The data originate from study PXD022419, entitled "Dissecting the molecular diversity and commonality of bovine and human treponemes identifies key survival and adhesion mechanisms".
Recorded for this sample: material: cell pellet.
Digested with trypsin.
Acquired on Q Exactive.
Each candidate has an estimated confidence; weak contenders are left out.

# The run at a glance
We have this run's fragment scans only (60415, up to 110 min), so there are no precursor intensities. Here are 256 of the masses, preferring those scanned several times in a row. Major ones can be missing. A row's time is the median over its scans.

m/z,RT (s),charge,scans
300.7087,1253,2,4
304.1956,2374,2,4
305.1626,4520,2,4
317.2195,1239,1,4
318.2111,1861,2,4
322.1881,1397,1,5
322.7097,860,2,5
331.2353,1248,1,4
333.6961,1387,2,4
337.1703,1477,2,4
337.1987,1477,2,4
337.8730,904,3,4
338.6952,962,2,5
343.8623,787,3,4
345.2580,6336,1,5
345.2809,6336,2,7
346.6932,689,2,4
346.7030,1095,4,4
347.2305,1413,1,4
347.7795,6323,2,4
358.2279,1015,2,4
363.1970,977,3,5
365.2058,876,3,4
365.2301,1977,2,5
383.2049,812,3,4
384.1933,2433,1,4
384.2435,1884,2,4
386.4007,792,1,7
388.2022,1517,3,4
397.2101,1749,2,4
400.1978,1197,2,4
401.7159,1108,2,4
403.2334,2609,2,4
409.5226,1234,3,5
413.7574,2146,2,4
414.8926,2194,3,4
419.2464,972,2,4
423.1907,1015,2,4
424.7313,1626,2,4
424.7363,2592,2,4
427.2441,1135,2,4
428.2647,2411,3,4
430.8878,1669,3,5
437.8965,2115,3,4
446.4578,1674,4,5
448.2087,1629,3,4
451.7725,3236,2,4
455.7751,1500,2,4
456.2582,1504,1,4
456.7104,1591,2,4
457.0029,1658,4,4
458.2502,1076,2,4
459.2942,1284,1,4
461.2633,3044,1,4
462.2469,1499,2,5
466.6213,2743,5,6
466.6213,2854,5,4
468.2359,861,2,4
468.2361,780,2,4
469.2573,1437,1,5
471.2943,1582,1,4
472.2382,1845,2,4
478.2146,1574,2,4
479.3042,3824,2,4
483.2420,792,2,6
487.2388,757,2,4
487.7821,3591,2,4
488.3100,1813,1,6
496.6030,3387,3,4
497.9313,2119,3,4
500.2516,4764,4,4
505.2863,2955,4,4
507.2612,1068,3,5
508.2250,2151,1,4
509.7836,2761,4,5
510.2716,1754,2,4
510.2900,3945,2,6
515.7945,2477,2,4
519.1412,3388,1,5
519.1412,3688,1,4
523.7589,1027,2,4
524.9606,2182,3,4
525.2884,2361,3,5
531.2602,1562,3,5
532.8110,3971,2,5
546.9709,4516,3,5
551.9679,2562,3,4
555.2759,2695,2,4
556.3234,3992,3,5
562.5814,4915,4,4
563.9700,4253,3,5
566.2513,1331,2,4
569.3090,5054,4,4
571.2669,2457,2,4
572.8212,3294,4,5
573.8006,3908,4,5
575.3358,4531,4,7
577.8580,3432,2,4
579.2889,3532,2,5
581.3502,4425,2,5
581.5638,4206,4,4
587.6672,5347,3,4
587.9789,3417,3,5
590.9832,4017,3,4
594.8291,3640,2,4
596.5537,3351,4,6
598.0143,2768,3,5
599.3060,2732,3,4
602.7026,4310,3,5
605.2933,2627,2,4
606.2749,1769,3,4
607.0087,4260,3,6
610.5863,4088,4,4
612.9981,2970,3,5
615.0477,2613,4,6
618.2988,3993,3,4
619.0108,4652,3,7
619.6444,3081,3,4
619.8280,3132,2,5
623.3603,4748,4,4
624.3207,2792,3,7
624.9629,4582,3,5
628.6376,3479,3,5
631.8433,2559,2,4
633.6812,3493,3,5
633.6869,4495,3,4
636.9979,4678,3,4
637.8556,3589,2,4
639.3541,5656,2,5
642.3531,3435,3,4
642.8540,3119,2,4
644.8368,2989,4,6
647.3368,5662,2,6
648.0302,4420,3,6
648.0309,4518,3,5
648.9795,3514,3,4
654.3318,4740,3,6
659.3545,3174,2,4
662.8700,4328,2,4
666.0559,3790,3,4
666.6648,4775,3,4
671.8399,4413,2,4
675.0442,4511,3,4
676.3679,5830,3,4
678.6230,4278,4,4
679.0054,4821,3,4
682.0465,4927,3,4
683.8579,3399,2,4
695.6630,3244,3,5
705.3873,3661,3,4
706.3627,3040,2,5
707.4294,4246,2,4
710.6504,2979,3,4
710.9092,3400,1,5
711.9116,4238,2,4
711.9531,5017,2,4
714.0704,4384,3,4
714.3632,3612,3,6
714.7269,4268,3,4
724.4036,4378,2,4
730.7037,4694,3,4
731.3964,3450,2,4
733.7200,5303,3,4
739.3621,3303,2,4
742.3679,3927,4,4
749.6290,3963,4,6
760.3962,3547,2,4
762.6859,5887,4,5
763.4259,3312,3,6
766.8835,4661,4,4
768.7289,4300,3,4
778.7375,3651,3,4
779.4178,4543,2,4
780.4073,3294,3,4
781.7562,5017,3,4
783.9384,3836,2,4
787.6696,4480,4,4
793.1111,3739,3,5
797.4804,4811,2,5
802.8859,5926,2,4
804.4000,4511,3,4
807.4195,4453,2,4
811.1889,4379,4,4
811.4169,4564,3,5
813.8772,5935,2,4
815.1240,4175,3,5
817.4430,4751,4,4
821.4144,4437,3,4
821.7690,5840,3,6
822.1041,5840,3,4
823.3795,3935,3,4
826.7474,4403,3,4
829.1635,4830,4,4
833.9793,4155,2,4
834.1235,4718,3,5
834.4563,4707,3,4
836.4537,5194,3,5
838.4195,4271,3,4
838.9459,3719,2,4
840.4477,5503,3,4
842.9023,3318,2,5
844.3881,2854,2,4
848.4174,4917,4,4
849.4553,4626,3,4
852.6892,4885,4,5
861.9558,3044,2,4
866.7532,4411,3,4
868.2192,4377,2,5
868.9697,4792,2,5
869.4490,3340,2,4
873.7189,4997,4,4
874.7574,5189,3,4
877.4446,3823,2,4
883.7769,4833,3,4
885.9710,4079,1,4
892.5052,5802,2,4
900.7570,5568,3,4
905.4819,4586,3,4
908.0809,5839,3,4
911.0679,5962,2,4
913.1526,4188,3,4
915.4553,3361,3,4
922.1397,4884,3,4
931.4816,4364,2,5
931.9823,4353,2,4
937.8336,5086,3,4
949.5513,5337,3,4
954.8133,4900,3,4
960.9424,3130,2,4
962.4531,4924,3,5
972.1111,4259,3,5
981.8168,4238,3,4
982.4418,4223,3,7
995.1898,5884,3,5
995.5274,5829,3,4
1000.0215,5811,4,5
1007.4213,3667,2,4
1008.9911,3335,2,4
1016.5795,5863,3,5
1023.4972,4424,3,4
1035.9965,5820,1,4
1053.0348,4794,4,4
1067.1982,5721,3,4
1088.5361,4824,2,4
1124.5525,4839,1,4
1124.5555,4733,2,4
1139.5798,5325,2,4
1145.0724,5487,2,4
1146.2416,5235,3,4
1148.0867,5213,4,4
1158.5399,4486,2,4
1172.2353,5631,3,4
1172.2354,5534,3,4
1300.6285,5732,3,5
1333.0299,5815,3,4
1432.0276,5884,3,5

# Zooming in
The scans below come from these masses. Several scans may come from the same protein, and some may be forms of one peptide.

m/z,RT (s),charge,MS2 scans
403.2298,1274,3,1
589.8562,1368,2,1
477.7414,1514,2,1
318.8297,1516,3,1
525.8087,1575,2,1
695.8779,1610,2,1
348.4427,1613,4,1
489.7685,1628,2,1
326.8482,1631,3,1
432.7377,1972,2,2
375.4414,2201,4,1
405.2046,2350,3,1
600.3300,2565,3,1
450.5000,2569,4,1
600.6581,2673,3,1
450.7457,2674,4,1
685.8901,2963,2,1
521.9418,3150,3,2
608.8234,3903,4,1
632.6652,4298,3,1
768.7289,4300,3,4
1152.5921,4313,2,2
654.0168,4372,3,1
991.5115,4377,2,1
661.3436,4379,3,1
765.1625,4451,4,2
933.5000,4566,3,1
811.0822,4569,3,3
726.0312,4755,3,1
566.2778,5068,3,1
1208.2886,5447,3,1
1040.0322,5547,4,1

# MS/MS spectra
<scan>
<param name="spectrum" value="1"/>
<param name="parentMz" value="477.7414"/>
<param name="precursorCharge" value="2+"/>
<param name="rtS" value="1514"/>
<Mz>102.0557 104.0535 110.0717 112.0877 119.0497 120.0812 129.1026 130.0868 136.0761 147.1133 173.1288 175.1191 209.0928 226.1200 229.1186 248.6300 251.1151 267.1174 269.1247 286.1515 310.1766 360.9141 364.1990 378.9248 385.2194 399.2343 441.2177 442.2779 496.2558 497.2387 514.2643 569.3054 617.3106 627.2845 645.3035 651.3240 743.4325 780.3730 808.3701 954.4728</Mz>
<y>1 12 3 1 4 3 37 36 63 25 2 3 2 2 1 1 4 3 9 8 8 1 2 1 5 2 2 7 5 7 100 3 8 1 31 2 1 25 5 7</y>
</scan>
Candidate peptides:
1. ERLDMYK [near certain]
Ions assigned: a1 at 102.06, M immonium at 104.05, R-NH3 immonium at 112.09, y1-H2O at 129.10, y1-NH3 at 130.09, Y immonium at 136.08, y1 at 147.11, int(LD) at 229.12, b4-H2O++ at 248.63, b2-NH3 at 269.12, b2 at 286.15, y2 at 310.18, int(RLD) at 385.22, b3 at 399.23, y3 at 441.22, b4-H2O at 496.26, b4-NH3 at 497.24, b4 at 514.26, a5 at 617.31, b5 at 645.30, y5-H2O at 651.32, a6 at 780.37, b6 at 808.37, p at 954.47

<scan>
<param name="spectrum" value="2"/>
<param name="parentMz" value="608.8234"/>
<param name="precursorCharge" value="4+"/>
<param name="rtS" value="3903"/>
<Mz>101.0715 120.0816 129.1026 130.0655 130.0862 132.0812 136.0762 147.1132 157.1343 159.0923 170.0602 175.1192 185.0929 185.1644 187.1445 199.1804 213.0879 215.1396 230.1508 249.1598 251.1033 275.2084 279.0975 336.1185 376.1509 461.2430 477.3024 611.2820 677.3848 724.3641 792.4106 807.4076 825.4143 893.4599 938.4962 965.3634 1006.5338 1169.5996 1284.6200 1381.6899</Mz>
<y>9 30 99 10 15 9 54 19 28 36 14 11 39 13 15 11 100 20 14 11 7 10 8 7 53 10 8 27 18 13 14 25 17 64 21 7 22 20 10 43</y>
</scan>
Candidate peptides:
1. KFGYDLTLIPDYLTDEATTKK [near certain]
Ions assigned: F immonium at 120.08, y1-H2O at 129.10, y1-NH3 at 130.09, Y immonium at 136.08, y1 at 147.11, int(PD-CO) at 185.09, int(LT-CO) at 187.14, int(PD) at 213.09, int(LT) at 215.14, y4-H2O++ at 230.15, int(YD-CO) at 251.10, y2 at 275.21, int(YD) at 279.10, int(GYD) at 336.12, int(PDY) at 376.15, b8-NH3++ at 461.24, y4 at 477.30, b5 at 611.28, y6 at 677.38, b6 at 724.36, y7 at 792.41, b7-H2O at 807.41, b7 at 825.41, y8 at 893.46, b8 at 938.50, y9 at 1006.53, y10 at 1169.60, y11 at 1284.62, y12 at 1381.69

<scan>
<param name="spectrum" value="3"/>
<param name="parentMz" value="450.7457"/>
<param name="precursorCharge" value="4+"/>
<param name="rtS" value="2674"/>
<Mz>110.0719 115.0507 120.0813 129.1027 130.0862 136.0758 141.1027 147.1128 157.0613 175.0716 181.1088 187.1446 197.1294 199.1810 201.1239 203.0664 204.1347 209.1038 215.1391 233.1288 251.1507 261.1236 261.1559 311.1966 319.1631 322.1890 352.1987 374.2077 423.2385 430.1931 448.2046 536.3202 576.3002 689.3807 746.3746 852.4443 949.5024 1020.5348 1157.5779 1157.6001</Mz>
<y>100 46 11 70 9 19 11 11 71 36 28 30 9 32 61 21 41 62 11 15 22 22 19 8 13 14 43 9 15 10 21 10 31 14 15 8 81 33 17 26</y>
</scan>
Candidate peptides:
1. SDIITLHAPYIKEN[+0.9840]GK [near certain]
Ions assigned: H immonium at 110.07, y1-H2O at 129.10, y1-NH3 at 130.09, Y immonium at 136.08, y1 at 147.11, a2 at 175.07, int(HA-CO) at 181.11, int(IT-CO) at 187.14, int(IT-H2O) at 197.13, b2 at 203.07, y2 at 204.13, int(HA) at 209.10, int(IT) at 215.14, int(PY-CO) at 233.13, int(LH) at 251.15, int(PY) at 261.12, y3 at 319.16, int(LHA) at 322.19, int(TLH) at 352.20, int(PYI) at 374.21, int(TLHA) at 423.24, y4-H2O at 430.19, y4 at 448.20, y5 at 576.30, y6 at 689.38, int(PYIKEN[+0.9840]) at 746.37, y7 at 852.44, y8 at 949.50, y9 at 1020.53, y10 at 1157.60

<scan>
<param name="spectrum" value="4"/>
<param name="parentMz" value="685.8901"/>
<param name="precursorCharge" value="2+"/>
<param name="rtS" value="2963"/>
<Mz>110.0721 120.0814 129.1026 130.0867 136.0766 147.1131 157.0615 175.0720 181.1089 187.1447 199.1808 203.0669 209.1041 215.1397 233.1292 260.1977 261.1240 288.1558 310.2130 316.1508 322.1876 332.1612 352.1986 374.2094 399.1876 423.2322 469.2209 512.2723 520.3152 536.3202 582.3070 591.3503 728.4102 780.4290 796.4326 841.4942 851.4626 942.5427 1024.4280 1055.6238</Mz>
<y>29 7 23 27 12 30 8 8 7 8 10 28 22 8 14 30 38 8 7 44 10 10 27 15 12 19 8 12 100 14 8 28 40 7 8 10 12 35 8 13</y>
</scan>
Compared with scan 3, this peptide measures about 429.19 Da lighter. The peaks in common include that scan's b2 and y1. Shifted by that mass: scan 3's y6 to 260.20 (y2 here), y8 to 520.32 (y4 here), y9 to 591.35 (y5 here), y10 to 728.41 (y6 here).
Candidate peptides:
1. SDIITLHAPYIK [near certain]
Ions assigned: H immonium at 110.07, y1-H2O at 129.10, y1-NH3 at 130.09, Y immonium at 136.08, y1 at 147.11, a2 at 175.07, int(HA-CO) at 181.11, int(IT-CO) at 187.14, b2 at 203.07, int(HA) at 209.10, int(IT) at 215.14, int(PY-CO) at 233.13, y2 at 260.20, int(PY) at 261.12, a3 at 288.16, b3 at 316.15, int(LHA) at 322.19, int(APY) at 332.16, int(TLH) at 352.20, int(PYI) at 374.21, int(HAPY) at 469.22, b5-H2O at 512.27, y4 at 520.32, y5 at 591.35, y6 at 728.41, b7 at 780.43, y7 at 841.49, b8 at 851.46, y8 at 942.54, y9 at 1055.62

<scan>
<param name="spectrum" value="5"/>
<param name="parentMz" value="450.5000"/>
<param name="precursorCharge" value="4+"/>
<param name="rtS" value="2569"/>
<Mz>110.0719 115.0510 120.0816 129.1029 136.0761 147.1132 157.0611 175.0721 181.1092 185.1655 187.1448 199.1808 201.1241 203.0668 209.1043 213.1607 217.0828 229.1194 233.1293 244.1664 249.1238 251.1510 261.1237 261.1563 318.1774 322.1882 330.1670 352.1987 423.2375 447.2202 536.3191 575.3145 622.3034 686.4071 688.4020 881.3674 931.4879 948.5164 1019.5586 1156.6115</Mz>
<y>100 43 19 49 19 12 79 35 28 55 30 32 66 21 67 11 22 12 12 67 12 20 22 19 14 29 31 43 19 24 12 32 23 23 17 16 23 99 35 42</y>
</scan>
Against scan 3, the neutral mass is about 0.98 Da lighter. Shared peaks include scan 3's b2 and y1. Shifted by that mass: scan 3's y3 to 318.18, y4 to 447.22, y5 to 575.31, y6 to 688.40, y9 to 1019.56.
Candidate peptides:
1. SDIITLHAPYIKENGK [near certain]
Ions assigned: H immonium at 110.07, y1-H2O at 129.10, Y immonium at 136.08, y1 at 147.11, a2 at 175.07, b2 at 203.07, y3 at 318.18, int(LHA) at 322.19, int(TLH) at 352.20, int(TLHA) at 423.24, y4 at 447.22, y5 at 575.31, y6 at 688.40, y8-NH3 at 931.49, b9 at 948.52, y9 at 1019.56, y10 at 1156.61

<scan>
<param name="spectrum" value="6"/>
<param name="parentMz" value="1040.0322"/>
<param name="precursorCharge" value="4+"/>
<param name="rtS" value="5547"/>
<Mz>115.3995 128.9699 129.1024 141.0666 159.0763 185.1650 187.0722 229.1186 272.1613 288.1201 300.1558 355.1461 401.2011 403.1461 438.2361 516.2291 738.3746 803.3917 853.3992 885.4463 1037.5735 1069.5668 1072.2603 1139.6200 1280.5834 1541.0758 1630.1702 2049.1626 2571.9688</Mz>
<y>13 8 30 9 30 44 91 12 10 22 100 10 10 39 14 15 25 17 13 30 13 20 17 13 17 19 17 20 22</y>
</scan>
Candidate peptides:
1. GELVDTDALVEALESGKVYGAGIDTLDNEIAIFGKDFSGK [toss-up]
Ions assigned: y1-H2O at 129.10, a2 at 159.08, b2 at 187.07, int(VE) at 229.12, a3 at 272.16, int(TDA) at 288.12, b3 at 300.16, int(TDAL) at 401.20, int(DTDA) at 403.15, y4 at 438.24, y7 at 738.37, y8 at 885.45, y10 at 1069.57

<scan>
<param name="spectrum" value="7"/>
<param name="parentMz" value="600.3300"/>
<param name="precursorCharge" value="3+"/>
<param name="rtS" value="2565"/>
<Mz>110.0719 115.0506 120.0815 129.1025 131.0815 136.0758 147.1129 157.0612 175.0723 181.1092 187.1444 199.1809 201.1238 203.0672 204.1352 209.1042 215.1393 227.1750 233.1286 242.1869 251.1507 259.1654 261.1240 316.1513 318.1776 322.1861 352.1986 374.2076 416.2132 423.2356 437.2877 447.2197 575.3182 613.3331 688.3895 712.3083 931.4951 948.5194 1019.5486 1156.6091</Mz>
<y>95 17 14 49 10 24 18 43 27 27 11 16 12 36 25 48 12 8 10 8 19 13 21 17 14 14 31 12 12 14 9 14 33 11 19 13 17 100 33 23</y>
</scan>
The same neutral mass as scan 5, in a different charge state and at about the same time. Shared peaks include scan 5's b9, y1, y3, y4, y5, y6, y9 and y10.
Candidate peptides:
1. SDIITLHAPYIKENGK [near certain]
Ions assigned: H immonium at 110.07, y1-H2O at 129.10, Y immonium at 136.08, y1 at 147.11, a2 at 175.07, int(HA-CO) at 181.11, int(IT-CO) at 187.14, int(II-CO) at 199.18, b2 at 203.07, y2 at 204.14, int(HA) at 209.10, int(IT) at 215.14, int(II) at 227.18, int(PY-CO) at 233.13, int(IK) at 242.19, int(LH) at 251.15, int(PY) at 261.12, b3 at 316.15, y3 at 318.18, int(LHA) at 322.19, int(TLH) at 352.20, int(PYI) at 374.21, int(TLHA) at 423.24, y4 at 447.22, y5 at 575.32, y6 at 688.39, y8-NH3 at 931.50, b9 at 948.52, y9 at 1019.55, y10 at 1156.61

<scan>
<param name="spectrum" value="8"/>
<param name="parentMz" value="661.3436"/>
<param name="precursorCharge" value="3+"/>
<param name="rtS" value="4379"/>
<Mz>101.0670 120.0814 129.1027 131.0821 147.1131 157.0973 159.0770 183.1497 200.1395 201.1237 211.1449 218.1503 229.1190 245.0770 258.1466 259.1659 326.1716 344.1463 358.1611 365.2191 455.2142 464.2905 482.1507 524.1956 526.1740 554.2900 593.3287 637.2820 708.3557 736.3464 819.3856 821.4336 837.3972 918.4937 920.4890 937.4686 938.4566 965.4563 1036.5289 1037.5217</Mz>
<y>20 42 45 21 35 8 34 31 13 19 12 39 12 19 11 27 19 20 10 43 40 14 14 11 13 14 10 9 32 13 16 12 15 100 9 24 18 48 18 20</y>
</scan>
Candidate peptides:
1. TGVEDIVTQVPIDEVFAK + a sodium ion in place of a proton (+21.982 Da) (site open) [very likely]
Ions assigned: y2-NH3++ at 101.07, F immonium at 120.08, y1-H2O at 129.10, a2 at 131.08, y1 at 147.11, int(GV) at 157.10, b2 at 159.08, int(PI-CO) at 183.15, y2-H2O at 200.14, y2-NH3 at 201.12, int(PI) at 211.14, y2 at 218.15, int(VE) at 229.12, int(DE) at 245.08, b3 at 258.15, int(PID) at 326.17, int(DEV) at 344.15, int(IDE) at 358.16, y3 at 365.22, int(PIDE) at 455.21, y4 at 464.29, b5 at 524.20, y5 at 593.33, b6 at 637.28, y6 at 708.36, b7 at 736.35, b8-H2O at 819.39, y7 at 821.43, b8 at 837.40, y8 at 918.49, b9 at 965.46

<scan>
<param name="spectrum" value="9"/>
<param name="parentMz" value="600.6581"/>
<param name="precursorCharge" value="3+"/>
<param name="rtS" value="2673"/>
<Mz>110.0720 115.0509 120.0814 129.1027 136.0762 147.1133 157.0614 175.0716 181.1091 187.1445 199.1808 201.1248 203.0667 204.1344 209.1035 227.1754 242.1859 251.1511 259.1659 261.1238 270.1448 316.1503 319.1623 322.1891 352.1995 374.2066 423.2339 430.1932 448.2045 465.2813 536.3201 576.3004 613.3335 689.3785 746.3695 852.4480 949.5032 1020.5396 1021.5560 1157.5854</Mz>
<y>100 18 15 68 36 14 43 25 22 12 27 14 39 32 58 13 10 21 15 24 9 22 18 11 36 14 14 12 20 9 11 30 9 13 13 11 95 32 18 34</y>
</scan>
Same neutral mass as scan 3, at another charge and at about the same time. Shared peaks include that scan's y2, y3, y4, y5, y6, y7, y8 and y9.
Candidate peptides:
1. SDIITLHAPYIKEN[+0.9840]GK [near certain]
Ions assigned: H immonium at 110.07, y1-H2O at 129.10, Y immonium at 136.08, y1 at 147.11, a2 at 175.07, int(HA-CO) at 181.11, int(II-CO) at 199.18, b2 at 203.07, y2 at 204.13, int(HA) at 209.10, int(II) at 227.18, int(IK) at 242.19, int(LH) at 251.15, int(PY) at 261.12, b3 at 316.15, y3 at 319.16, int(LHA) at 322.19, int(TLH) at 352.20, int(PYI) at 374.21, int(TLHA) at 423.23, y4-H2O at 430.19, y4 at 448.20, int(ITLH) at 465.28, y5 at 576.30, y6 at 689.38, int(PYIKEN[+0.9840]) at 746.37, y7 at 852.45, y8 at 949.50, y9 at 1020.54

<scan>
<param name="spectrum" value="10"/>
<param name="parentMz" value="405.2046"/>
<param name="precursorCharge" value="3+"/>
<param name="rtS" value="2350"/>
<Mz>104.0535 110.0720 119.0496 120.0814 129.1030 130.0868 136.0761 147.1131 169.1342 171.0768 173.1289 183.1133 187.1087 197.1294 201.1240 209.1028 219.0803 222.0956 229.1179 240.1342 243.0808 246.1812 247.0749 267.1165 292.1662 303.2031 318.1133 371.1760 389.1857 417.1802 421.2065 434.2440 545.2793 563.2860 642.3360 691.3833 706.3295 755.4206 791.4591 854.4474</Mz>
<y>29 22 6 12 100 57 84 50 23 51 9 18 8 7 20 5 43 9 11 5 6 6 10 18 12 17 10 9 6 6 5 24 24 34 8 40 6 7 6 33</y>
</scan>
Candidate peptides:
1. LDMYKEMGVK [near certain]
Ions assigned: M immonium at 104.05, y1-H2O at 129.10, y1-NH3 at 130.09, Y immonium at 136.08, y1 at 147.11, a2 at 201.12, int(DM-CO) at 219.08, b2 at 229.12, y2 at 246.18, int(DM) at 247.07, int(YK) at 292.17, y3 at 303.20, int(EMG) at 318.11, int(KEM-H2O) at 371.18, int(KEM) at 389.19, int(EMGV) at 417.18, int(YKE) at 421.21, y4 at 434.24, y5-H2O at 545.28, y5 at 563.29, y6 at 691.38, y7 at 854.45

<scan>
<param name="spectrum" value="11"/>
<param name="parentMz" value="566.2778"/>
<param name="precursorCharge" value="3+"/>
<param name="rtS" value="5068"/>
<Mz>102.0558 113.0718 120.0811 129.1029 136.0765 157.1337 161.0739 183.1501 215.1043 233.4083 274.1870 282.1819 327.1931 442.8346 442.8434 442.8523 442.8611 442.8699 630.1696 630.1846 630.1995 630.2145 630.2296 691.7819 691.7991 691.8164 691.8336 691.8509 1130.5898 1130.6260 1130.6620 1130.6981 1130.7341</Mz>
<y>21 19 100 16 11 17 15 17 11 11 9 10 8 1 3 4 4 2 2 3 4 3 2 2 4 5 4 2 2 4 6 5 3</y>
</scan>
Candidate peptides: not identified

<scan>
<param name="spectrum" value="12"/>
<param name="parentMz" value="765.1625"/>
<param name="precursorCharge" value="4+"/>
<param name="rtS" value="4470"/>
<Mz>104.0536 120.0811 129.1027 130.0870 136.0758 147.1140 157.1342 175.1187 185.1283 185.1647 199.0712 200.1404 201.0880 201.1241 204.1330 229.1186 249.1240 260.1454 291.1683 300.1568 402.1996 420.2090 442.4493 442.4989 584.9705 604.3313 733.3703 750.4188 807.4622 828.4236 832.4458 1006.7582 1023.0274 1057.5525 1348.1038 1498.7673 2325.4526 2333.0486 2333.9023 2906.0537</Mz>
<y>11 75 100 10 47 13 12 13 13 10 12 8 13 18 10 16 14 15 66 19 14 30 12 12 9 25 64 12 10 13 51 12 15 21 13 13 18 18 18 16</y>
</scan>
Candidate peptides:
1. MKEGVILINTGRGELVDTDALVEALESGK [very likely]
Ions assigned: M immonium at 104.05, y1-H2O at 129.10, y1-NH3 at 130.09, y1 at 147.11, y2 at 204.13, b2 at 260.15, y3 at 291.17, int(GEL) at 300.16, y4-H2O at 402.20, y4 at 420.21, y6 at 604.33, y7 at 733.37, y8 at 832.45

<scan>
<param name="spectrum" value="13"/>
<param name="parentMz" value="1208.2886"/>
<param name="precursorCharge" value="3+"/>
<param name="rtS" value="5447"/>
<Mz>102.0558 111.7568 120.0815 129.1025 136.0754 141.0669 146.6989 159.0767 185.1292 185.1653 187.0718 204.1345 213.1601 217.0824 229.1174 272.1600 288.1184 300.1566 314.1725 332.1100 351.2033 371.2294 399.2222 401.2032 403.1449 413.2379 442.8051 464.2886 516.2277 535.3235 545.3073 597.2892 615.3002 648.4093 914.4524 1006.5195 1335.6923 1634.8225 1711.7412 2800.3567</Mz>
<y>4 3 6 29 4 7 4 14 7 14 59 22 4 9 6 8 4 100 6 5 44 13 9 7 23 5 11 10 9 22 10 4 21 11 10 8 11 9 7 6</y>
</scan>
Candidate peptides:
1. GELVDTDALVEALESGKVYGAGIDTLDNEIAIFGK [very likely]
Ions assigned: E immonium at 102.06, F immonium at 120.08, y1-H2O at 129.10, Y immonium at 136.08, a2 at 159.08, int(AL) at 185.13, int(LV-CO) at 185.17, b2 at 187.07, y2 at 204.13, int(LV) at 213.16, int(DT) at 217.08, int(VE) at 229.12, a3 at 272.16, int(TDA) at 288.12, b3 at 300.16, int(EAL) at 314.17, int(DTD) at 332.11, y3 at 351.20, a4 at 371.23, b4 at 399.22, int(TDAL) at 401.20, int(DTDA) at 403.14, int(ALVE) at 413.24, y4 at 464.29, y5 at 535.32, b6-H2O at 597.29, b6 at 615.30, y6 at 648.41, b9 at 914.45, y9 at 1006.52, y12 at 1335.69

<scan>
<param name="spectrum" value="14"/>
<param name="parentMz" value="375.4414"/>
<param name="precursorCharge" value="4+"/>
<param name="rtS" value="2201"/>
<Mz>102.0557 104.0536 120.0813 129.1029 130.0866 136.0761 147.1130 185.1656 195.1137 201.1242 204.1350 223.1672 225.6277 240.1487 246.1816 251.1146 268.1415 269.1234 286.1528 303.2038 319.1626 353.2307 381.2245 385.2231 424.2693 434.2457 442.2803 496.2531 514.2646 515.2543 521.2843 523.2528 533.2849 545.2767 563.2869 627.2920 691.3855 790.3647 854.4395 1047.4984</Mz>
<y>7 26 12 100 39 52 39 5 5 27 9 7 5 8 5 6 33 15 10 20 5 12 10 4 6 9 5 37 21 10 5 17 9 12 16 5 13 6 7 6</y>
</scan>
Against scan 10, the neutral mass is about 285.14 Da heavier. The peaks in common include that scan's y1, y2, y3, y4, y5, y6 and y7. Shifted by that mass: that scan's b2 to 514.26 (b4 here).
Candidate peptides:
1. ERLDMYKEMGVK [near certain]
Ions assigned: a1 at 102.06, M immonium at 104.05, y1-H2O at 129.10, y1-NH3 at 130.09, Y immonium at 136.08, y1 at 147.11, y2 at 246.18, b2-H2O at 268.14, b2-NH3 at 269.12, b2 at 286.15, y3 at 303.20, b3-H2O at 381.22, int(RLD) at 385.22, y4 at 434.25, b4-H2O at 496.25, b4 at 514.26, y5-H2O at 545.28, y5 at 563.29, b10++ at 627.29, y6 at 691.39, b6-H2O at 790.36, y7 at 854.44, b8-H2O at 1047.50

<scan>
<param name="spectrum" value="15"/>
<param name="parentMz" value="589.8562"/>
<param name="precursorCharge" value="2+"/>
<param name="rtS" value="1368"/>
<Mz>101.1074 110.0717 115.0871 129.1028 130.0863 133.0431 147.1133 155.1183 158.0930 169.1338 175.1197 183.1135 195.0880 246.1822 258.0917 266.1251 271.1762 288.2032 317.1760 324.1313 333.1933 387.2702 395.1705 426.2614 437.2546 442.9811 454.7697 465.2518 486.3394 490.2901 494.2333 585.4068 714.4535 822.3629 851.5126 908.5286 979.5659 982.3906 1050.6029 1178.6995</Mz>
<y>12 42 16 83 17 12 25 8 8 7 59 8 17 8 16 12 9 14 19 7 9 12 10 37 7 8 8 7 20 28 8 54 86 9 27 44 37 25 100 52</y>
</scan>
Candidate peptides:
1. KAAGHEVVVLR [near certain]
Ions assigned: a1 at 101.11, H immonium at 110.07, y1-NH3 at 158.09, y1 at 175.12, b2-NH3 at 183.11, int(GH) at 195.09, int(AGH) at 266.13, b3 at 271.18, y2 at 288.20, int(GHE) at 324.13, y3 at 387.27, y7++ at 426.26, b9-H2O++ at 437.25, y8++ at 454.77, b5 at 465.25, y4 at 486.34, y9++ at 490.29, y5 at 585.41, y6 at 714.45, y7 at 851.51, y8 at 908.53, y9 at 979.57, y10 at 1050.60, p at 1178.70

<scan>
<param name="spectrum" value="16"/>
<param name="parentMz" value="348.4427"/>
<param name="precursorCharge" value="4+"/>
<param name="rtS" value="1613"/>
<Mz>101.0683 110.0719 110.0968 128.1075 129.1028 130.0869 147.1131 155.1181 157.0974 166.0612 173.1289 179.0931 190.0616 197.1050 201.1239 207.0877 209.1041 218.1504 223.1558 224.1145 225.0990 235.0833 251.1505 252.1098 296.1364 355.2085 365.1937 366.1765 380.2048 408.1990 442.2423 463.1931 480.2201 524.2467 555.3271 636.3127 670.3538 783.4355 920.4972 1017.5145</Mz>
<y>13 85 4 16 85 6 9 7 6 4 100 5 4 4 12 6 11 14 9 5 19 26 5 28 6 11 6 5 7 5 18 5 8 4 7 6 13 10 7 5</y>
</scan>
Candidate peptides:
1. TVGVNHIDISHAK [near certain]
Ions assigned: H immonium at 110.07, y1-H2O at 129.10, y1-NH3 at 130.09, y1 at 147.11, int(VG) at 157.10, a2 at 173.13, int(SH-CO) at 197.11, b2 at 201.12, int(SH-H2O) at 207.09, int(HA) at 209.10, y2 at 218.15, int(HI-CO) at 223.16, int(NH-CO) at 224.11, int(SH) at 225.10, int(HI) at 251.15, int(NH) at 252.11, int(SHA) at 296.14, y3 at 355.21, int(NHI) at 365.19, int(HID) at 366.18, int(GVNH) at 408.20, y4 at 442.24, int(NHID) at 480.22, y5 at 555.33, y6 at 670.35, y7 at 783.44, y8 at 920.50, y9-NH3 at 1017.51

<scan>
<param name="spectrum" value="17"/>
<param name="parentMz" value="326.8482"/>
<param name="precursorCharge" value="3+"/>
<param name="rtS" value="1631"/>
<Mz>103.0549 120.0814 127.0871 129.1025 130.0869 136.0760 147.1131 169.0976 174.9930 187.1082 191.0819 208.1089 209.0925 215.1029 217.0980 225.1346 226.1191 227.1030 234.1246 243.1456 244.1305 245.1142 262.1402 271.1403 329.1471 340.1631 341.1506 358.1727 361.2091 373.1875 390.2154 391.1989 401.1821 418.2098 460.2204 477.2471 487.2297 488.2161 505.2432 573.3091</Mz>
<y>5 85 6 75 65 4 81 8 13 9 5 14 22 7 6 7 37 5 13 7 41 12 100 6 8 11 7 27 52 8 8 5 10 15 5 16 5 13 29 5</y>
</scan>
Candidate peptides:
1. DKNFIVDK [near certain]
Ions assigned: F immonium at 120.08, y1-H2O at 129.10, y1-NH3 at 130.09, y1 at 147.11, int(VD-CO) at 187.11, int(VD) at 215.10, b2-H2O at 226.12, b2-NH3 at 227.10, int(KN) at 243.15, b2 at 244.13, y2-NH3 at 245.11, y2 at 262.14, b3-H2O at 340.16, b3 at 358.17, y3 at 361.21, int(KNF) at 390.22, a4 at 477.25, b4-H2O at 487.23, b4-NH3 at 488.22, b4 at 505.24

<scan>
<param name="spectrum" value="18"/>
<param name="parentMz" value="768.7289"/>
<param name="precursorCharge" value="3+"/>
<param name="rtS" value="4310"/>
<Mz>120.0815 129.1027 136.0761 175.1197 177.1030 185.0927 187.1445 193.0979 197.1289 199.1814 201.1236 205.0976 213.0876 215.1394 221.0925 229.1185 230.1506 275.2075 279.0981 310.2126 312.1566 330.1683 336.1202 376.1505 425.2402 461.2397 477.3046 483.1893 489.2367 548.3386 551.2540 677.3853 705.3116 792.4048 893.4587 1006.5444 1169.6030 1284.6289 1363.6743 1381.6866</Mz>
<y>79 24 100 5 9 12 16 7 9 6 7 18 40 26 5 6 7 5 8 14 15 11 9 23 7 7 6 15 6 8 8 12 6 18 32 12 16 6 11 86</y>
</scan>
Compared with scan 2, the neutral mass is about 128.10 Da lighter. The peaks in common include that scan's y4, y6, y7, y8, y9, y10, y11 and y12. Moved by the same mass: that scan's b5 to 483.19 (b4 here).
Candidate peptides:
1. FGYDLTLIPDYLTDEATTKK [near certain]
Ions assigned: F immonium at 120.08, y1-H2O at 129.10, Y immonium at 136.08, a2 at 177.10, int(PD-CO) at 185.09, int(LT-CO) at 187.14, int(GY-CO) at 193.10, int(LT-H2O) at 197.13, int(DL-CO) at 201.12, b2 at 205.10, int(PD) at 213.09, int(LT) at 215.14, int(GY) at 221.09, int(DL) at 229.12, y4-H2O++ at 230.15, y2 at 275.21, int(YD) at 279.10, int(DLT-H2O) at 312.16, int(DLT) at 330.17, int(GYD) at 336.12, int(PDY) at 376.15, y4 at 477.30, b4 at 483.19, int(IPDY) at 489.24, y5 at 548.34, y6 at 677.39, int(PDYLTD) at 705.31, y7 at 792.40, y8 at 893.46, y9 at 1006.54, y10 at 1169.60, y11 at 1284.63, y12-H2O at 1363.67, y12 at 1381.69

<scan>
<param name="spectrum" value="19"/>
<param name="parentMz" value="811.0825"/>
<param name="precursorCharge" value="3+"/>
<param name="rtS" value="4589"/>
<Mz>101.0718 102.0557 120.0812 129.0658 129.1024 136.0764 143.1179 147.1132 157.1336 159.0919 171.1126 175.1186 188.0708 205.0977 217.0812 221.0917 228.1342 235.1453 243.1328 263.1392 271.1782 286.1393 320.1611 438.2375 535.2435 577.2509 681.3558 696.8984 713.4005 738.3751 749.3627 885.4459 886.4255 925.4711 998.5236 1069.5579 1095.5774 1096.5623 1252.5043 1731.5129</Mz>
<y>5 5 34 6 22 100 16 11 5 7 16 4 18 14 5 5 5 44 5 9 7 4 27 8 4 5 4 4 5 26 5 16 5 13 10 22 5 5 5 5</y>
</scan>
Candidate peptides:
1. VYGAGIDTLDNEIAIFGKDFSGK with an M+1 precursor [very likely]
Ions assigned: int(GA-CO) at 101.07, E immonium at 102.06, F immonium at 120.08, int(GA) at 129.07, y1-H2O at 129.10, Y immonium at 136.08, int(GI-CO) at 143.12, y1 at 147.11, int(GI) at 171.11, int(FG) at 205.10, int(DT) at 217.08, int(YG) at 221.09, a2 at 235.15, int(EI) at 243.13, b2 at 263.14, int(GID) at 286.14, b3 at 320.16, y4 at 438.24, y5-H2O at 535.24, y6 at 681.36, y7 at 738.38, y8 at 885.45, y9 at 998.52, y10 at 1069.56

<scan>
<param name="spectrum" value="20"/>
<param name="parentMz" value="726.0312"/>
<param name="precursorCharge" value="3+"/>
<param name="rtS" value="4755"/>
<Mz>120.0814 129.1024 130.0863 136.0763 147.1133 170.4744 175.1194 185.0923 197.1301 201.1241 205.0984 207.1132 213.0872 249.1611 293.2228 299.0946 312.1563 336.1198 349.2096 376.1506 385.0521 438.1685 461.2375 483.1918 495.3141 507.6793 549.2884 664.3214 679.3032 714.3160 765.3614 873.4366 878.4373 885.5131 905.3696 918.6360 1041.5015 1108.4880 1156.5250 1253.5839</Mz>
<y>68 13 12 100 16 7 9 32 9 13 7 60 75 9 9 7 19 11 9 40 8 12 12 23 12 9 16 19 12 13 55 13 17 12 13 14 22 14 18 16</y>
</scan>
Against scan 18, this peptide measures about 128.09 Da lighter. Shared peaks include that scan's b2 and b4. Moved by the same mass: that scan's y2 to 147.11 (y1 here), y4 to 349.21 (y3 here), y6 to 549.29 (y5 here), y7 to 664.32 (y6 here), y8 to 765.36 (y7 here).
Candidate peptides:
1. FGYDLTLIPDYLTDEATTK [near certain]
Ions assigned: F immonium at 120.08, y1-H2O at 129.10, y1-NH3 at 130.09, Y immonium at 136.08, y1 at 147.11, int(PD-CO) at 185.09, b2 at 205.10, int(PD) at 213.09, int(GYD) at 336.12, y3 at 349.21, int(PDY) at 376.15, b4 at 483.19, y5 at 549.29, y6 at 664.32, b6-H2O at 679.30, y7 at 765.36, y8 at 878.44, y9 at 1041.50, y10 at 1156.53, y11 at 1253.58

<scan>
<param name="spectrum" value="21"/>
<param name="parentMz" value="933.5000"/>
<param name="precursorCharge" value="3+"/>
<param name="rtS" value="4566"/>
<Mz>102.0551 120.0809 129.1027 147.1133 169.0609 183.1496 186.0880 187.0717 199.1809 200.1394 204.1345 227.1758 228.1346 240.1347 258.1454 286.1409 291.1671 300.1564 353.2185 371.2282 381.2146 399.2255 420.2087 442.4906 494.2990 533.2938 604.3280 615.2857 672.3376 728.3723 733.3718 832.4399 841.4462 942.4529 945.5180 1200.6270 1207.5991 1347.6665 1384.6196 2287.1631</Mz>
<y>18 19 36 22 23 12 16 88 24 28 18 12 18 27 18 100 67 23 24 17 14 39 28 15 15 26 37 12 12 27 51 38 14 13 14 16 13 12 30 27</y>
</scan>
Against scan 12, this peptide measures about 259.14 Da lighter. The peaks in common include scan 12's y1, y2, y3, y4, y6, y7 and y8.
Candidate peptides:
1. EGVILINTGRGELVDTDALVEALESGK [near certain]
Ions assigned: a1 at 102.06, y1-H2O at 129.10, y1 at 147.11, b2-H2O at 169.06, b2 at 187.07, int(IL-CO) at 199.18, int(IN-CO) at 200.14, y2 at 204.13, int(IL) at 227.18, int(IN) at 228.13, a3 at 258.15, b3 at 286.14, y3 at 291.17, int(GEL) at 300.16, a4 at 371.23, b4-H2O at 381.21, b4 at 399.23, y4 at 420.21, b5-H2O at 494.30, y5 at 533.29, y6 at 604.33, y7 at 733.37, y8 at 832.44, y9 at 945.52, y23++ at 1200.63, y13 at 1347.67, y22 at 2287.16

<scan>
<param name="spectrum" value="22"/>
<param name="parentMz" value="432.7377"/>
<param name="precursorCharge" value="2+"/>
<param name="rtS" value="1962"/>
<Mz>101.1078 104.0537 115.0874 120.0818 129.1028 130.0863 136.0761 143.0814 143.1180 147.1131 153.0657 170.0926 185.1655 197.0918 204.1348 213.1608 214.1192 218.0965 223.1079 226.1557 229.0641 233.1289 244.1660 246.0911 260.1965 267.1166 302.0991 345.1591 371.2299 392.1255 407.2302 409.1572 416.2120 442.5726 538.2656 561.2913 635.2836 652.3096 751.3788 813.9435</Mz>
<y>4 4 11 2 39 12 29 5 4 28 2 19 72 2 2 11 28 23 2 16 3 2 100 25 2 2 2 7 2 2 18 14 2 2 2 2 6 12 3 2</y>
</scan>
Candidate peptides:
1. LVNMYPK [near certain]
Ions assigned: K immonium at 101.11, M immonium at 104.05, y1-H2O at 129.10, y1-NH3 at 130.09, Y immonium at 136.08, y1 at 147.11, a2 at 185.17, b2 at 213.16, int(VN) at 214.12, int(NM-CO) at 218.10, y2-H2O at 226.16, y2 at 244.17, int(NM) at 246.09, int(VNM) at 345.16, y3 at 407.23, int(NMY) at 409.16, y4 at 538.27, y5-NH3 at 635.28, y5 at 652.31, y6 at 751.38

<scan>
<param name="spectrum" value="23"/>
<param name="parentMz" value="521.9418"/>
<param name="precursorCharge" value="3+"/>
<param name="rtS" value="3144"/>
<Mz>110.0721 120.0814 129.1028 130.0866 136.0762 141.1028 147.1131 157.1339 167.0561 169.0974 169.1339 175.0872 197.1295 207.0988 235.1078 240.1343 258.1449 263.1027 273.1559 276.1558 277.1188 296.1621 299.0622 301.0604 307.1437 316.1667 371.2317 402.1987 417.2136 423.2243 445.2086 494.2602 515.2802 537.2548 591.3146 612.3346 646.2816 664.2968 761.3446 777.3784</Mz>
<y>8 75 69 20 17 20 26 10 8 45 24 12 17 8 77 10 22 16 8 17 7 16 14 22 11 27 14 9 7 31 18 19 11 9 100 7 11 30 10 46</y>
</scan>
Candidate peptides:
1. DFSGKELPVPAFEK [near certain]
Ions assigned: F immonium at 120.08, y1-H2O at 129.10, y1-NH3 at 130.09, int(PA-CO) at 141.10, y1 at 147.11, int(PA) at 169.10, int(PV-CO) at 169.13, int(PV) at 197.13, a2 at 235.11, y2-H2O at 258.14, b2 at 263.10, int(SGK) at 273.16, y2 at 276.16, int(FE) at 277.12, y5++ at 296.16, int(PAF) at 316.17, int(KEL) at 371.23, int(SGKE) at 402.20, y3 at 423.22, int(PAFE) at 445.21, y4 at 494.26, y9++ at 515.28, y5 at 591.31, b6-H2O at 646.28, b6 at 664.30, b7 at 777.38

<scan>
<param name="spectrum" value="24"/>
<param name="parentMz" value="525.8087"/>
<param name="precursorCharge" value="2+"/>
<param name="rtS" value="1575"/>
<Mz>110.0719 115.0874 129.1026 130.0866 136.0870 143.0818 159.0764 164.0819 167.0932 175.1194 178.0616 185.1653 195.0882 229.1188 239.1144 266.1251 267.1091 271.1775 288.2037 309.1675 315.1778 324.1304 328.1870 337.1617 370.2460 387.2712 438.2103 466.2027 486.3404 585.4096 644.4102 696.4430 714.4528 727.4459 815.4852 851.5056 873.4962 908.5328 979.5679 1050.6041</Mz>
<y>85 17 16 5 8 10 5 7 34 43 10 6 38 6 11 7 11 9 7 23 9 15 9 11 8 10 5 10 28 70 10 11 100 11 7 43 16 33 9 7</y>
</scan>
Relative to scan 15, this peptide measures about 128.09 Da lighter. Shared peaks include that scan's y2, y3, y4, y5, y6, y7, y8 and y9. Moved by the same mass: that scan's b3 to 143.08 (b2 here), b5 to 337.16 (b4 here).
Candidate peptides:
1. AAGHEVVVLR [near certain]
Ions assigned: H immonium at 110.07, a2 at 115.09, b2 at 143.08, int(GH-CO) at 167.09, y1 at 175.12, int(GH) at 195.09, int(EV) at 229.12, int(HE-CO) at 239.11, int(AGH) at 266.13, int(HE) at 267.11, y2-NH3 at 271.18, y2 at 288.20, a4 at 309.17, int(GHE) at 324.13, int(EVV) at 328.19, b4 at 337.16, y3-NH3 at 370.25, y3 at 387.27, a5 at 438.21, b5 at 466.20, y4 at 486.34, y5 at 585.41, y6-H2O at 696.44, y6 at 714.45, y7 at 851.51, y8 at 908.53, y9 at 979.57, p at 1050.60

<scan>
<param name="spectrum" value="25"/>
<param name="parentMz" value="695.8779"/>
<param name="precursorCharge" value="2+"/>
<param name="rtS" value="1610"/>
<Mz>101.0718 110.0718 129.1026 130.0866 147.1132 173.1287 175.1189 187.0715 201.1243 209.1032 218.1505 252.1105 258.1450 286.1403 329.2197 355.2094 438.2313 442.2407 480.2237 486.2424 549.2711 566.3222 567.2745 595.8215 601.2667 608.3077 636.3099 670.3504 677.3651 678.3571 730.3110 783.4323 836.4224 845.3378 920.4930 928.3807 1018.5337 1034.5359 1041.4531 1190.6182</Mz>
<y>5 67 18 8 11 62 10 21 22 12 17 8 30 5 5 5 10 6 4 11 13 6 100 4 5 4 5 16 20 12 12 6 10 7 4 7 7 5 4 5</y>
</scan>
Same neutral mass as scan 16, in a different charge state and at about the same time. The peaks in common include that scan's b2, y1, y2, y3, y4, y6, y7 and y8.
Candidate peptides:
1. TVGVNHIDISHAK [near certain]
Ions assigned: H immonium at 110.07, y1-H2O at 129.10, y1-NH3 at 130.09, y1 at 147.11, a2 at 173.13, b2 at 201.12, int(HA) at 209.10, y2 at 218.15, int(NH) at 252.11, b3 at 258.15, y3 at 355.21, y4 at 442.24, y11++ at 595.82, b6 at 608.31, y6 at 670.35, y7 at 783.43, b8 at 836.42, y8 at 920.49, b10-H2O at 1018.53, y9 at 1034.54, y11 at 1190.62

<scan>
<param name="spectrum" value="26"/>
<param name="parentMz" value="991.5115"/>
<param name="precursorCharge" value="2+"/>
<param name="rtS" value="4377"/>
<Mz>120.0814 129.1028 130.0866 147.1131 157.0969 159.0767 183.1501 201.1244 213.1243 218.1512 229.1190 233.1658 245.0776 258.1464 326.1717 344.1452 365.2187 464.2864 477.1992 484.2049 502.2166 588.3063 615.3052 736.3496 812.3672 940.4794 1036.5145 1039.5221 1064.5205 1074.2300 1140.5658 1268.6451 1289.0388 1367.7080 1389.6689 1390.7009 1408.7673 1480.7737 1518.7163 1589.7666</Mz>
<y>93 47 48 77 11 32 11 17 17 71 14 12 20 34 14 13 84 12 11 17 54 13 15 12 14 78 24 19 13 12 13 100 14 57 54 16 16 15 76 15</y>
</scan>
Same neutral mass as scan 8, at another charge and at about the same time. A modification may sit on another residue here, which would move the fragments between the two sites. Recurring here: scan 8's b2, b3, y1, y2, y3 and y4.
Candidate peptides:
1. TGVEDIVTQVPIDEVFAK, carrying a sodium ion in place of a proton (+21.982 Da) at an undetermined site [very likely]
Ions assigned: F immonium at 120.08, y1-H2O at 129.10, y1-NH3 at 130.09, y1 at 147.11, int(GV) at 157.10, b2 at 159.08, y2-NH3 at 201.12, y2 at 218.15, int(VE) at 229.12, int(ED) at 245.08, b3 at 258.15, int(PID) at 326.17, int(VED) at 344.15, y3 at 365.22, y4 at 464.29, int(PIDE[+21.9819]) at 477.20, b5-H2O at 484.20, b5 at 502.22, b6 at 615.31, y8 at 940.48, y11 at 1268.65, b13 at 1367.71, b14 at 1518.72

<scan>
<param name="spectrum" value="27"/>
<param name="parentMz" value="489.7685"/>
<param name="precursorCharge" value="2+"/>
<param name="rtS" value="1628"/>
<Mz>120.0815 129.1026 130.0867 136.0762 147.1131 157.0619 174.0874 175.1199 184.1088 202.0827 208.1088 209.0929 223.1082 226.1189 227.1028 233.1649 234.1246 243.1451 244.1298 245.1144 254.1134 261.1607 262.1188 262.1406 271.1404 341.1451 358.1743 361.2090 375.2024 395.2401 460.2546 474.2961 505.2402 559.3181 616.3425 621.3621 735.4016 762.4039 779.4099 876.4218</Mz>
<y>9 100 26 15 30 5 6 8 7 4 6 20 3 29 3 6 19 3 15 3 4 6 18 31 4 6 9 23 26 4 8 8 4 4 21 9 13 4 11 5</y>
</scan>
The same neutral mass as scan 17, at another charge and at about the same time. The peaks in common include scan 17's b2, b3, b4, y1, y2 and y3.
Candidate peptides:
1. DKNFIVDK [near certain]
Ions assigned: F immonium at 120.08, y1-H2O at 129.10, y1-NH3 at 130.09, y1 at 147.11, b2-H2O at 226.12, b2-NH3 at 227.10, int(FI-CO) at 233.16, int(NF-CO) at 234.12, int(KN) at 243.15, b2 at 244.13, y2-NH3 at 245.11, int(FI) at 261.16, int(NF) at 262.12, y2 at 262.14, b3-NH3 at 341.15, b3 at 358.17, y3 at 361.21, int(NFI) at 375.20, y4 at 474.30, b4 at 505.24, y5 at 621.36, y6 at 735.40
Likely also present: NSYGVGVER (2+, m/z 490.75): y1 at 175.12, b2 at 202.08, y4 at 460.25, y5 at 559.32, y6 at 616.34, y7 at 779.41

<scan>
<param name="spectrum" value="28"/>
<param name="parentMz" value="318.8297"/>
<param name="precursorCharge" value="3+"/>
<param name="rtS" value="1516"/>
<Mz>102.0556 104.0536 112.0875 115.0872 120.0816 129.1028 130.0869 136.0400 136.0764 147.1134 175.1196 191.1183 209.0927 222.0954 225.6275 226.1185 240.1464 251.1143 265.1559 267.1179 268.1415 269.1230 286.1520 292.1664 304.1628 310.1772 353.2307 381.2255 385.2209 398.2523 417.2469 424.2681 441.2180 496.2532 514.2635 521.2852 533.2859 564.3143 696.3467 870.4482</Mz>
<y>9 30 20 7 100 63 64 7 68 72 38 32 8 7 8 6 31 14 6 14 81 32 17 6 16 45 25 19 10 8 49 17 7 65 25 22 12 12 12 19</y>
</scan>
The same neutral mass as scan 1, in a different charge state and at about the same time. Recurring here: that scan's b2, b4, y1, y2 and y3.
Candidate peptides:
1. ERLDMYK [near certain]
Ions assigned: a1 at 102.06, M immonium at 104.05, R-NH3 immonium at 112.09, y1-H2O at 129.10, y1-NH3 at 130.09, Y immonium at 136.08, y1 at 147.11, b3-H2O++ at 191.12, b2-H2O at 268.14, b2-NH3 at 269.12, b2 at 286.15, y2-H2O at 292.17, y2 at 310.18, b3-H2O at 381.23, int(RLD) at 385.22, y3 at 441.22, b4-H2O at 496.25, b4 at 514.26

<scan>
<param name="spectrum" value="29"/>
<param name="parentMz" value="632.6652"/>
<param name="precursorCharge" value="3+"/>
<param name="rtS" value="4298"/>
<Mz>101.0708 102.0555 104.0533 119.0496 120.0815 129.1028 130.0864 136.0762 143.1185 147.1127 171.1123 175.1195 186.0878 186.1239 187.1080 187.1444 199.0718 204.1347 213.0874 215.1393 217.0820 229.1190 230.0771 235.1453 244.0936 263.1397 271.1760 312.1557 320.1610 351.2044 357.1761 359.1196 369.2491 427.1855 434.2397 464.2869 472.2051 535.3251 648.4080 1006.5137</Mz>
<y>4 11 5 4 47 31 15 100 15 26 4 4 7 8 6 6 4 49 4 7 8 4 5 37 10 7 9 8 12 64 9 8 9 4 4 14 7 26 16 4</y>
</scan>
Relative to scan 13, the neutral mass is about 1726.87 Da lighter. Shared peaks include scan 13's y2, y3, y4, y5, y6 and y9.
Candidate peptides:
1. VYGAGIDTLDNEIAIFGK [near certain]
Ions assigned: E immonium at 102.06, F immonium at 120.08, y1-H2O at 129.10, y1-NH3 at 130.09, Y immonium at 136.08, int(GI-CO) at 143.12, y1 at 147.11, int(GI) at 171.11, int(GAG) at 186.09, y2-H2O at 186.12, y2-NH3 at 187.11, int(TL-CO) at 187.14, int(DT-H2O) at 199.07, y2 at 204.13, int(TL) at 215.14, int(DT) at 217.08, int(ID) at 229.12, int(DN) at 230.08, a2 at 235.15, int(NE) at 244.09, b2 at 263.14, b3 at 320.16, y3 at 351.20, int(NEI) at 357.18, int(DNE) at 359.12, y4 at 464.29, int(LDNE) at 472.21, y5 at 535.33, y6 at 648.41, y9 at 1006.51

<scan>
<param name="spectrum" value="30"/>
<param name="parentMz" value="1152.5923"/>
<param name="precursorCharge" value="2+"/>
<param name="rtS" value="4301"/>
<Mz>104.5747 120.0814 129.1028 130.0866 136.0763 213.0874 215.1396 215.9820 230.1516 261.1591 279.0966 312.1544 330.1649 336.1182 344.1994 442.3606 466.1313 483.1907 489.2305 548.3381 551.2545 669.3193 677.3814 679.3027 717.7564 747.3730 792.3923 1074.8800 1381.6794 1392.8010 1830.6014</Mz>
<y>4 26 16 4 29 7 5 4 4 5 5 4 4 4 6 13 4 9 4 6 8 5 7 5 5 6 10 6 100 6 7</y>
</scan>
Same neutral mass as scan 18, in a different charge state and at about the same time. The peaks in common include that scan's b4, y5, y6 and y12.
Candidate peptides:
1. FGYDLTLIPDYLTDEATTKK [toss-up]
Ions assigned: F immonium at 120.08, y1-H2O at 129.10, y1-NH3 at 130.09, Y immonium at 136.08, int(PD) at 213.09, int(LT) at 215.14, int(TK) at 230.15, int(YD) at 279.10, int(DLT-H2O) at 312.15, int(DLT) at 330.16, int(GYD) at 336.12, b4 at 483.19, int(IPDY) at 489.23, y5 at 548.34, y6 at 677.38, b6-H2O at 679.30, b7-H2O at 792.39, y12 at 1381.68

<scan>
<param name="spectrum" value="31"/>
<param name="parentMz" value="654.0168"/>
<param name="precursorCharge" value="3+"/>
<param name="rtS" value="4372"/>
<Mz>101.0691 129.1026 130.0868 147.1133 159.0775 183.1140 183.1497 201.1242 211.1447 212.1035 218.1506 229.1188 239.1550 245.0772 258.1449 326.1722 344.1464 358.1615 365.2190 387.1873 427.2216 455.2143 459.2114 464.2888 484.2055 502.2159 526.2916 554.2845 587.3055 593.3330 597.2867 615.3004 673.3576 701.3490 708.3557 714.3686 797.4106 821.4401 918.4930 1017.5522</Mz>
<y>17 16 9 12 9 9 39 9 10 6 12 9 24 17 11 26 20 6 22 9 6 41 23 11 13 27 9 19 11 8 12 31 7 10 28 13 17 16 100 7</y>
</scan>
Compared with scan 26, this peptide measures about 21.98 Da lighter. Shared peaks include that scan's b2, b3, b5, b6, y1, y2, y3 and y4. Moved by the same mass: that scan's y8 to 918.49.
Candidate peptides:
1. TGVEDIVTQVPIDEVFAK [near certain]
Ions assigned: y1-H2O at 129.10, y1-NH3 at 130.09, y1 at 147.11, b2 at 159.08, y3++ at 183.11, int(PI-CO) at 183.15, y2-NH3 at 201.12, int(PI) at 211.14, y2 at 218.15, int(VE) at 229.12, int(ED) at 245.08, b3 at 258.14, int(PID) at 326.17, int(VED) at 344.15, int(EDI) at 358.16, y3 at 365.22, b4 at 387.19, int(PIDE) at 455.21, y4 at 464.29, b5-H2O at 484.21, b5 at 502.22, int(PIDEV) at 554.28, a6 at 587.31, y5 at 593.33, b6-H2O at 597.29, b6 at 615.30, int(PIDEVF) at 701.35, y6 at 708.36, b7 at 714.37, b8-H2O at 797.41, y7 at 821.44, y8 at 918.49, y9 at 1017.55

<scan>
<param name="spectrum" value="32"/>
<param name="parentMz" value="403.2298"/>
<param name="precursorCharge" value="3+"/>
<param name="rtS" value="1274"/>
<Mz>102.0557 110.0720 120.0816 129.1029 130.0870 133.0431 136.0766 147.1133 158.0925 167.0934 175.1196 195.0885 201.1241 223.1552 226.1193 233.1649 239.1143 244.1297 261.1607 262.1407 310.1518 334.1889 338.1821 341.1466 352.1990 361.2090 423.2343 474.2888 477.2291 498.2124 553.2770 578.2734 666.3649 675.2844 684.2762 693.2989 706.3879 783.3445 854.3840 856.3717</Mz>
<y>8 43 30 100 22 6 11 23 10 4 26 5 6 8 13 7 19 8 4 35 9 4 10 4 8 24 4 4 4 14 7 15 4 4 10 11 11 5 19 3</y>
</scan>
Relative to scan 17, the neutral mass is about 229.14 Da heavier. Shared peaks include scan 17's y1, y2 and y3.
Candidate peptides:
1. TKDKNFIVDK [very likely]
Ions assigned: F immonium at 120.08, y1-H2O at 129.10, y1-NH3 at 130.09, y1 at 147.11, y2-H2O at 244.13, y2 at 262.14, y3 at 361.21, y4 at 474.29
Likely also present: ITHAVGEC[+57.0215]YR (3+, m/z 402.53): y1 at 175.12, y2 at 338.18, b3 at 352.20, b4 at 423.23, y3 at 498.21, y5 at 684.28, y6 at 783.34, y7 at 854.38

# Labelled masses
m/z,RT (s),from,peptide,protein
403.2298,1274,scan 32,TKDKNFIVDK,pdxB
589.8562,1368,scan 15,KAAGHEVVVLR,pdxB
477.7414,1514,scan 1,ERLDMYK,pdxB
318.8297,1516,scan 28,ERLDMYK,pdxB
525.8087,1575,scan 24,AAGHEVVVLR,pdxB
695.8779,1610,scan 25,TVGVNHIDISHAK,pdxB
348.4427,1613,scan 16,TVGVNHIDISHAK,pdxB
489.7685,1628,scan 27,DKNFIVDK,pdxB
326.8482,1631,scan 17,DKNFIVDK,pdxB
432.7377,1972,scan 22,LVNMYPK,pdxB
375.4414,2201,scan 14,ERLDMYKEMGVK,pdxB
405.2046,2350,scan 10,LDMYKEMGVK,pdxB
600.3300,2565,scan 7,SDIITLHAPYIKENGK,pdxB
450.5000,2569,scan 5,SDIITLHAPYIKENGK,pdxB
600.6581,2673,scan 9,SDIITLHAPYIKEN[+0.9840]GK,pdxB
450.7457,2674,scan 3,SDIITLHAPYIKEN[+0.9840]GK,pdxB
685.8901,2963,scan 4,SDIITLHAPYIK,pdxB
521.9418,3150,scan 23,DFSGKELPVPAFEK,pdxB
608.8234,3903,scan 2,KFGYDLTLIPDYLTDEATTKK,pdxB
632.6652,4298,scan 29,VYGAGIDTLDNEIAIFGK,pdxB
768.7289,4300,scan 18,FGYDLTLIPDYLTDEATTKK,pdxB
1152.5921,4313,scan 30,FGYDLTLIPDYLTDEATTKK (uncertain),"pdxB, if the peptide is right"
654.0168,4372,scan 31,TGVEDIVTQVPIDEVFAK,pdxB
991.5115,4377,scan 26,"TGVEDIVTQVPIDEVFAK, carrying a sodium ion in place of a proton (+21.982 Da) at an undetermined site",pdxB
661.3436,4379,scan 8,"TGVEDIVTQVPIDEVFAK plus a sodium ion in place of a proton (+21.982 Da), site not determined",pdxB
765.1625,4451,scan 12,MKEGVILINTGRGELVDTDALVEALESGK,pdxB
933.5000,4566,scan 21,EGVILINTGRGELVDTDALVEALESGK,pdxB
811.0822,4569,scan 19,VYGAGIDTLDNEIAIFGKDFSGK with an M+1 precursor,pdxB
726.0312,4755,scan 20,FGYDLTLIPDYLTDEATTK,pdxB
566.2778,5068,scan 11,no label,-
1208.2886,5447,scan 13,GELVDTDALVEALESGKVYGAGIDTLDNEIAIFGK,pdxB
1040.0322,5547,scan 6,GELVDTDALVEALESGKVYGAGIDTLDNEIAIFGKDFSGK (uncertain),"pdxB, if the peptide is right"

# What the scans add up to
- Scans 1, 2, 3, 4, 5, 7, 8, 9, 10, 12, 13, 14, 15, 16, 17, 18, 19, 20, 21, 22, 23, 24, 25, 26, 27, 28, 29, 31 and 32: 21 peptides of 4-phosphoerythronate dehydrogenase (pdxB, A0A0B7GX89, Treponema phagedenis). These scans cover residues 22-52, 60-71, 77-89, 128-137, 181-214 and 224-291 of its 331 residues. Scans 6 and 30 may belong here too.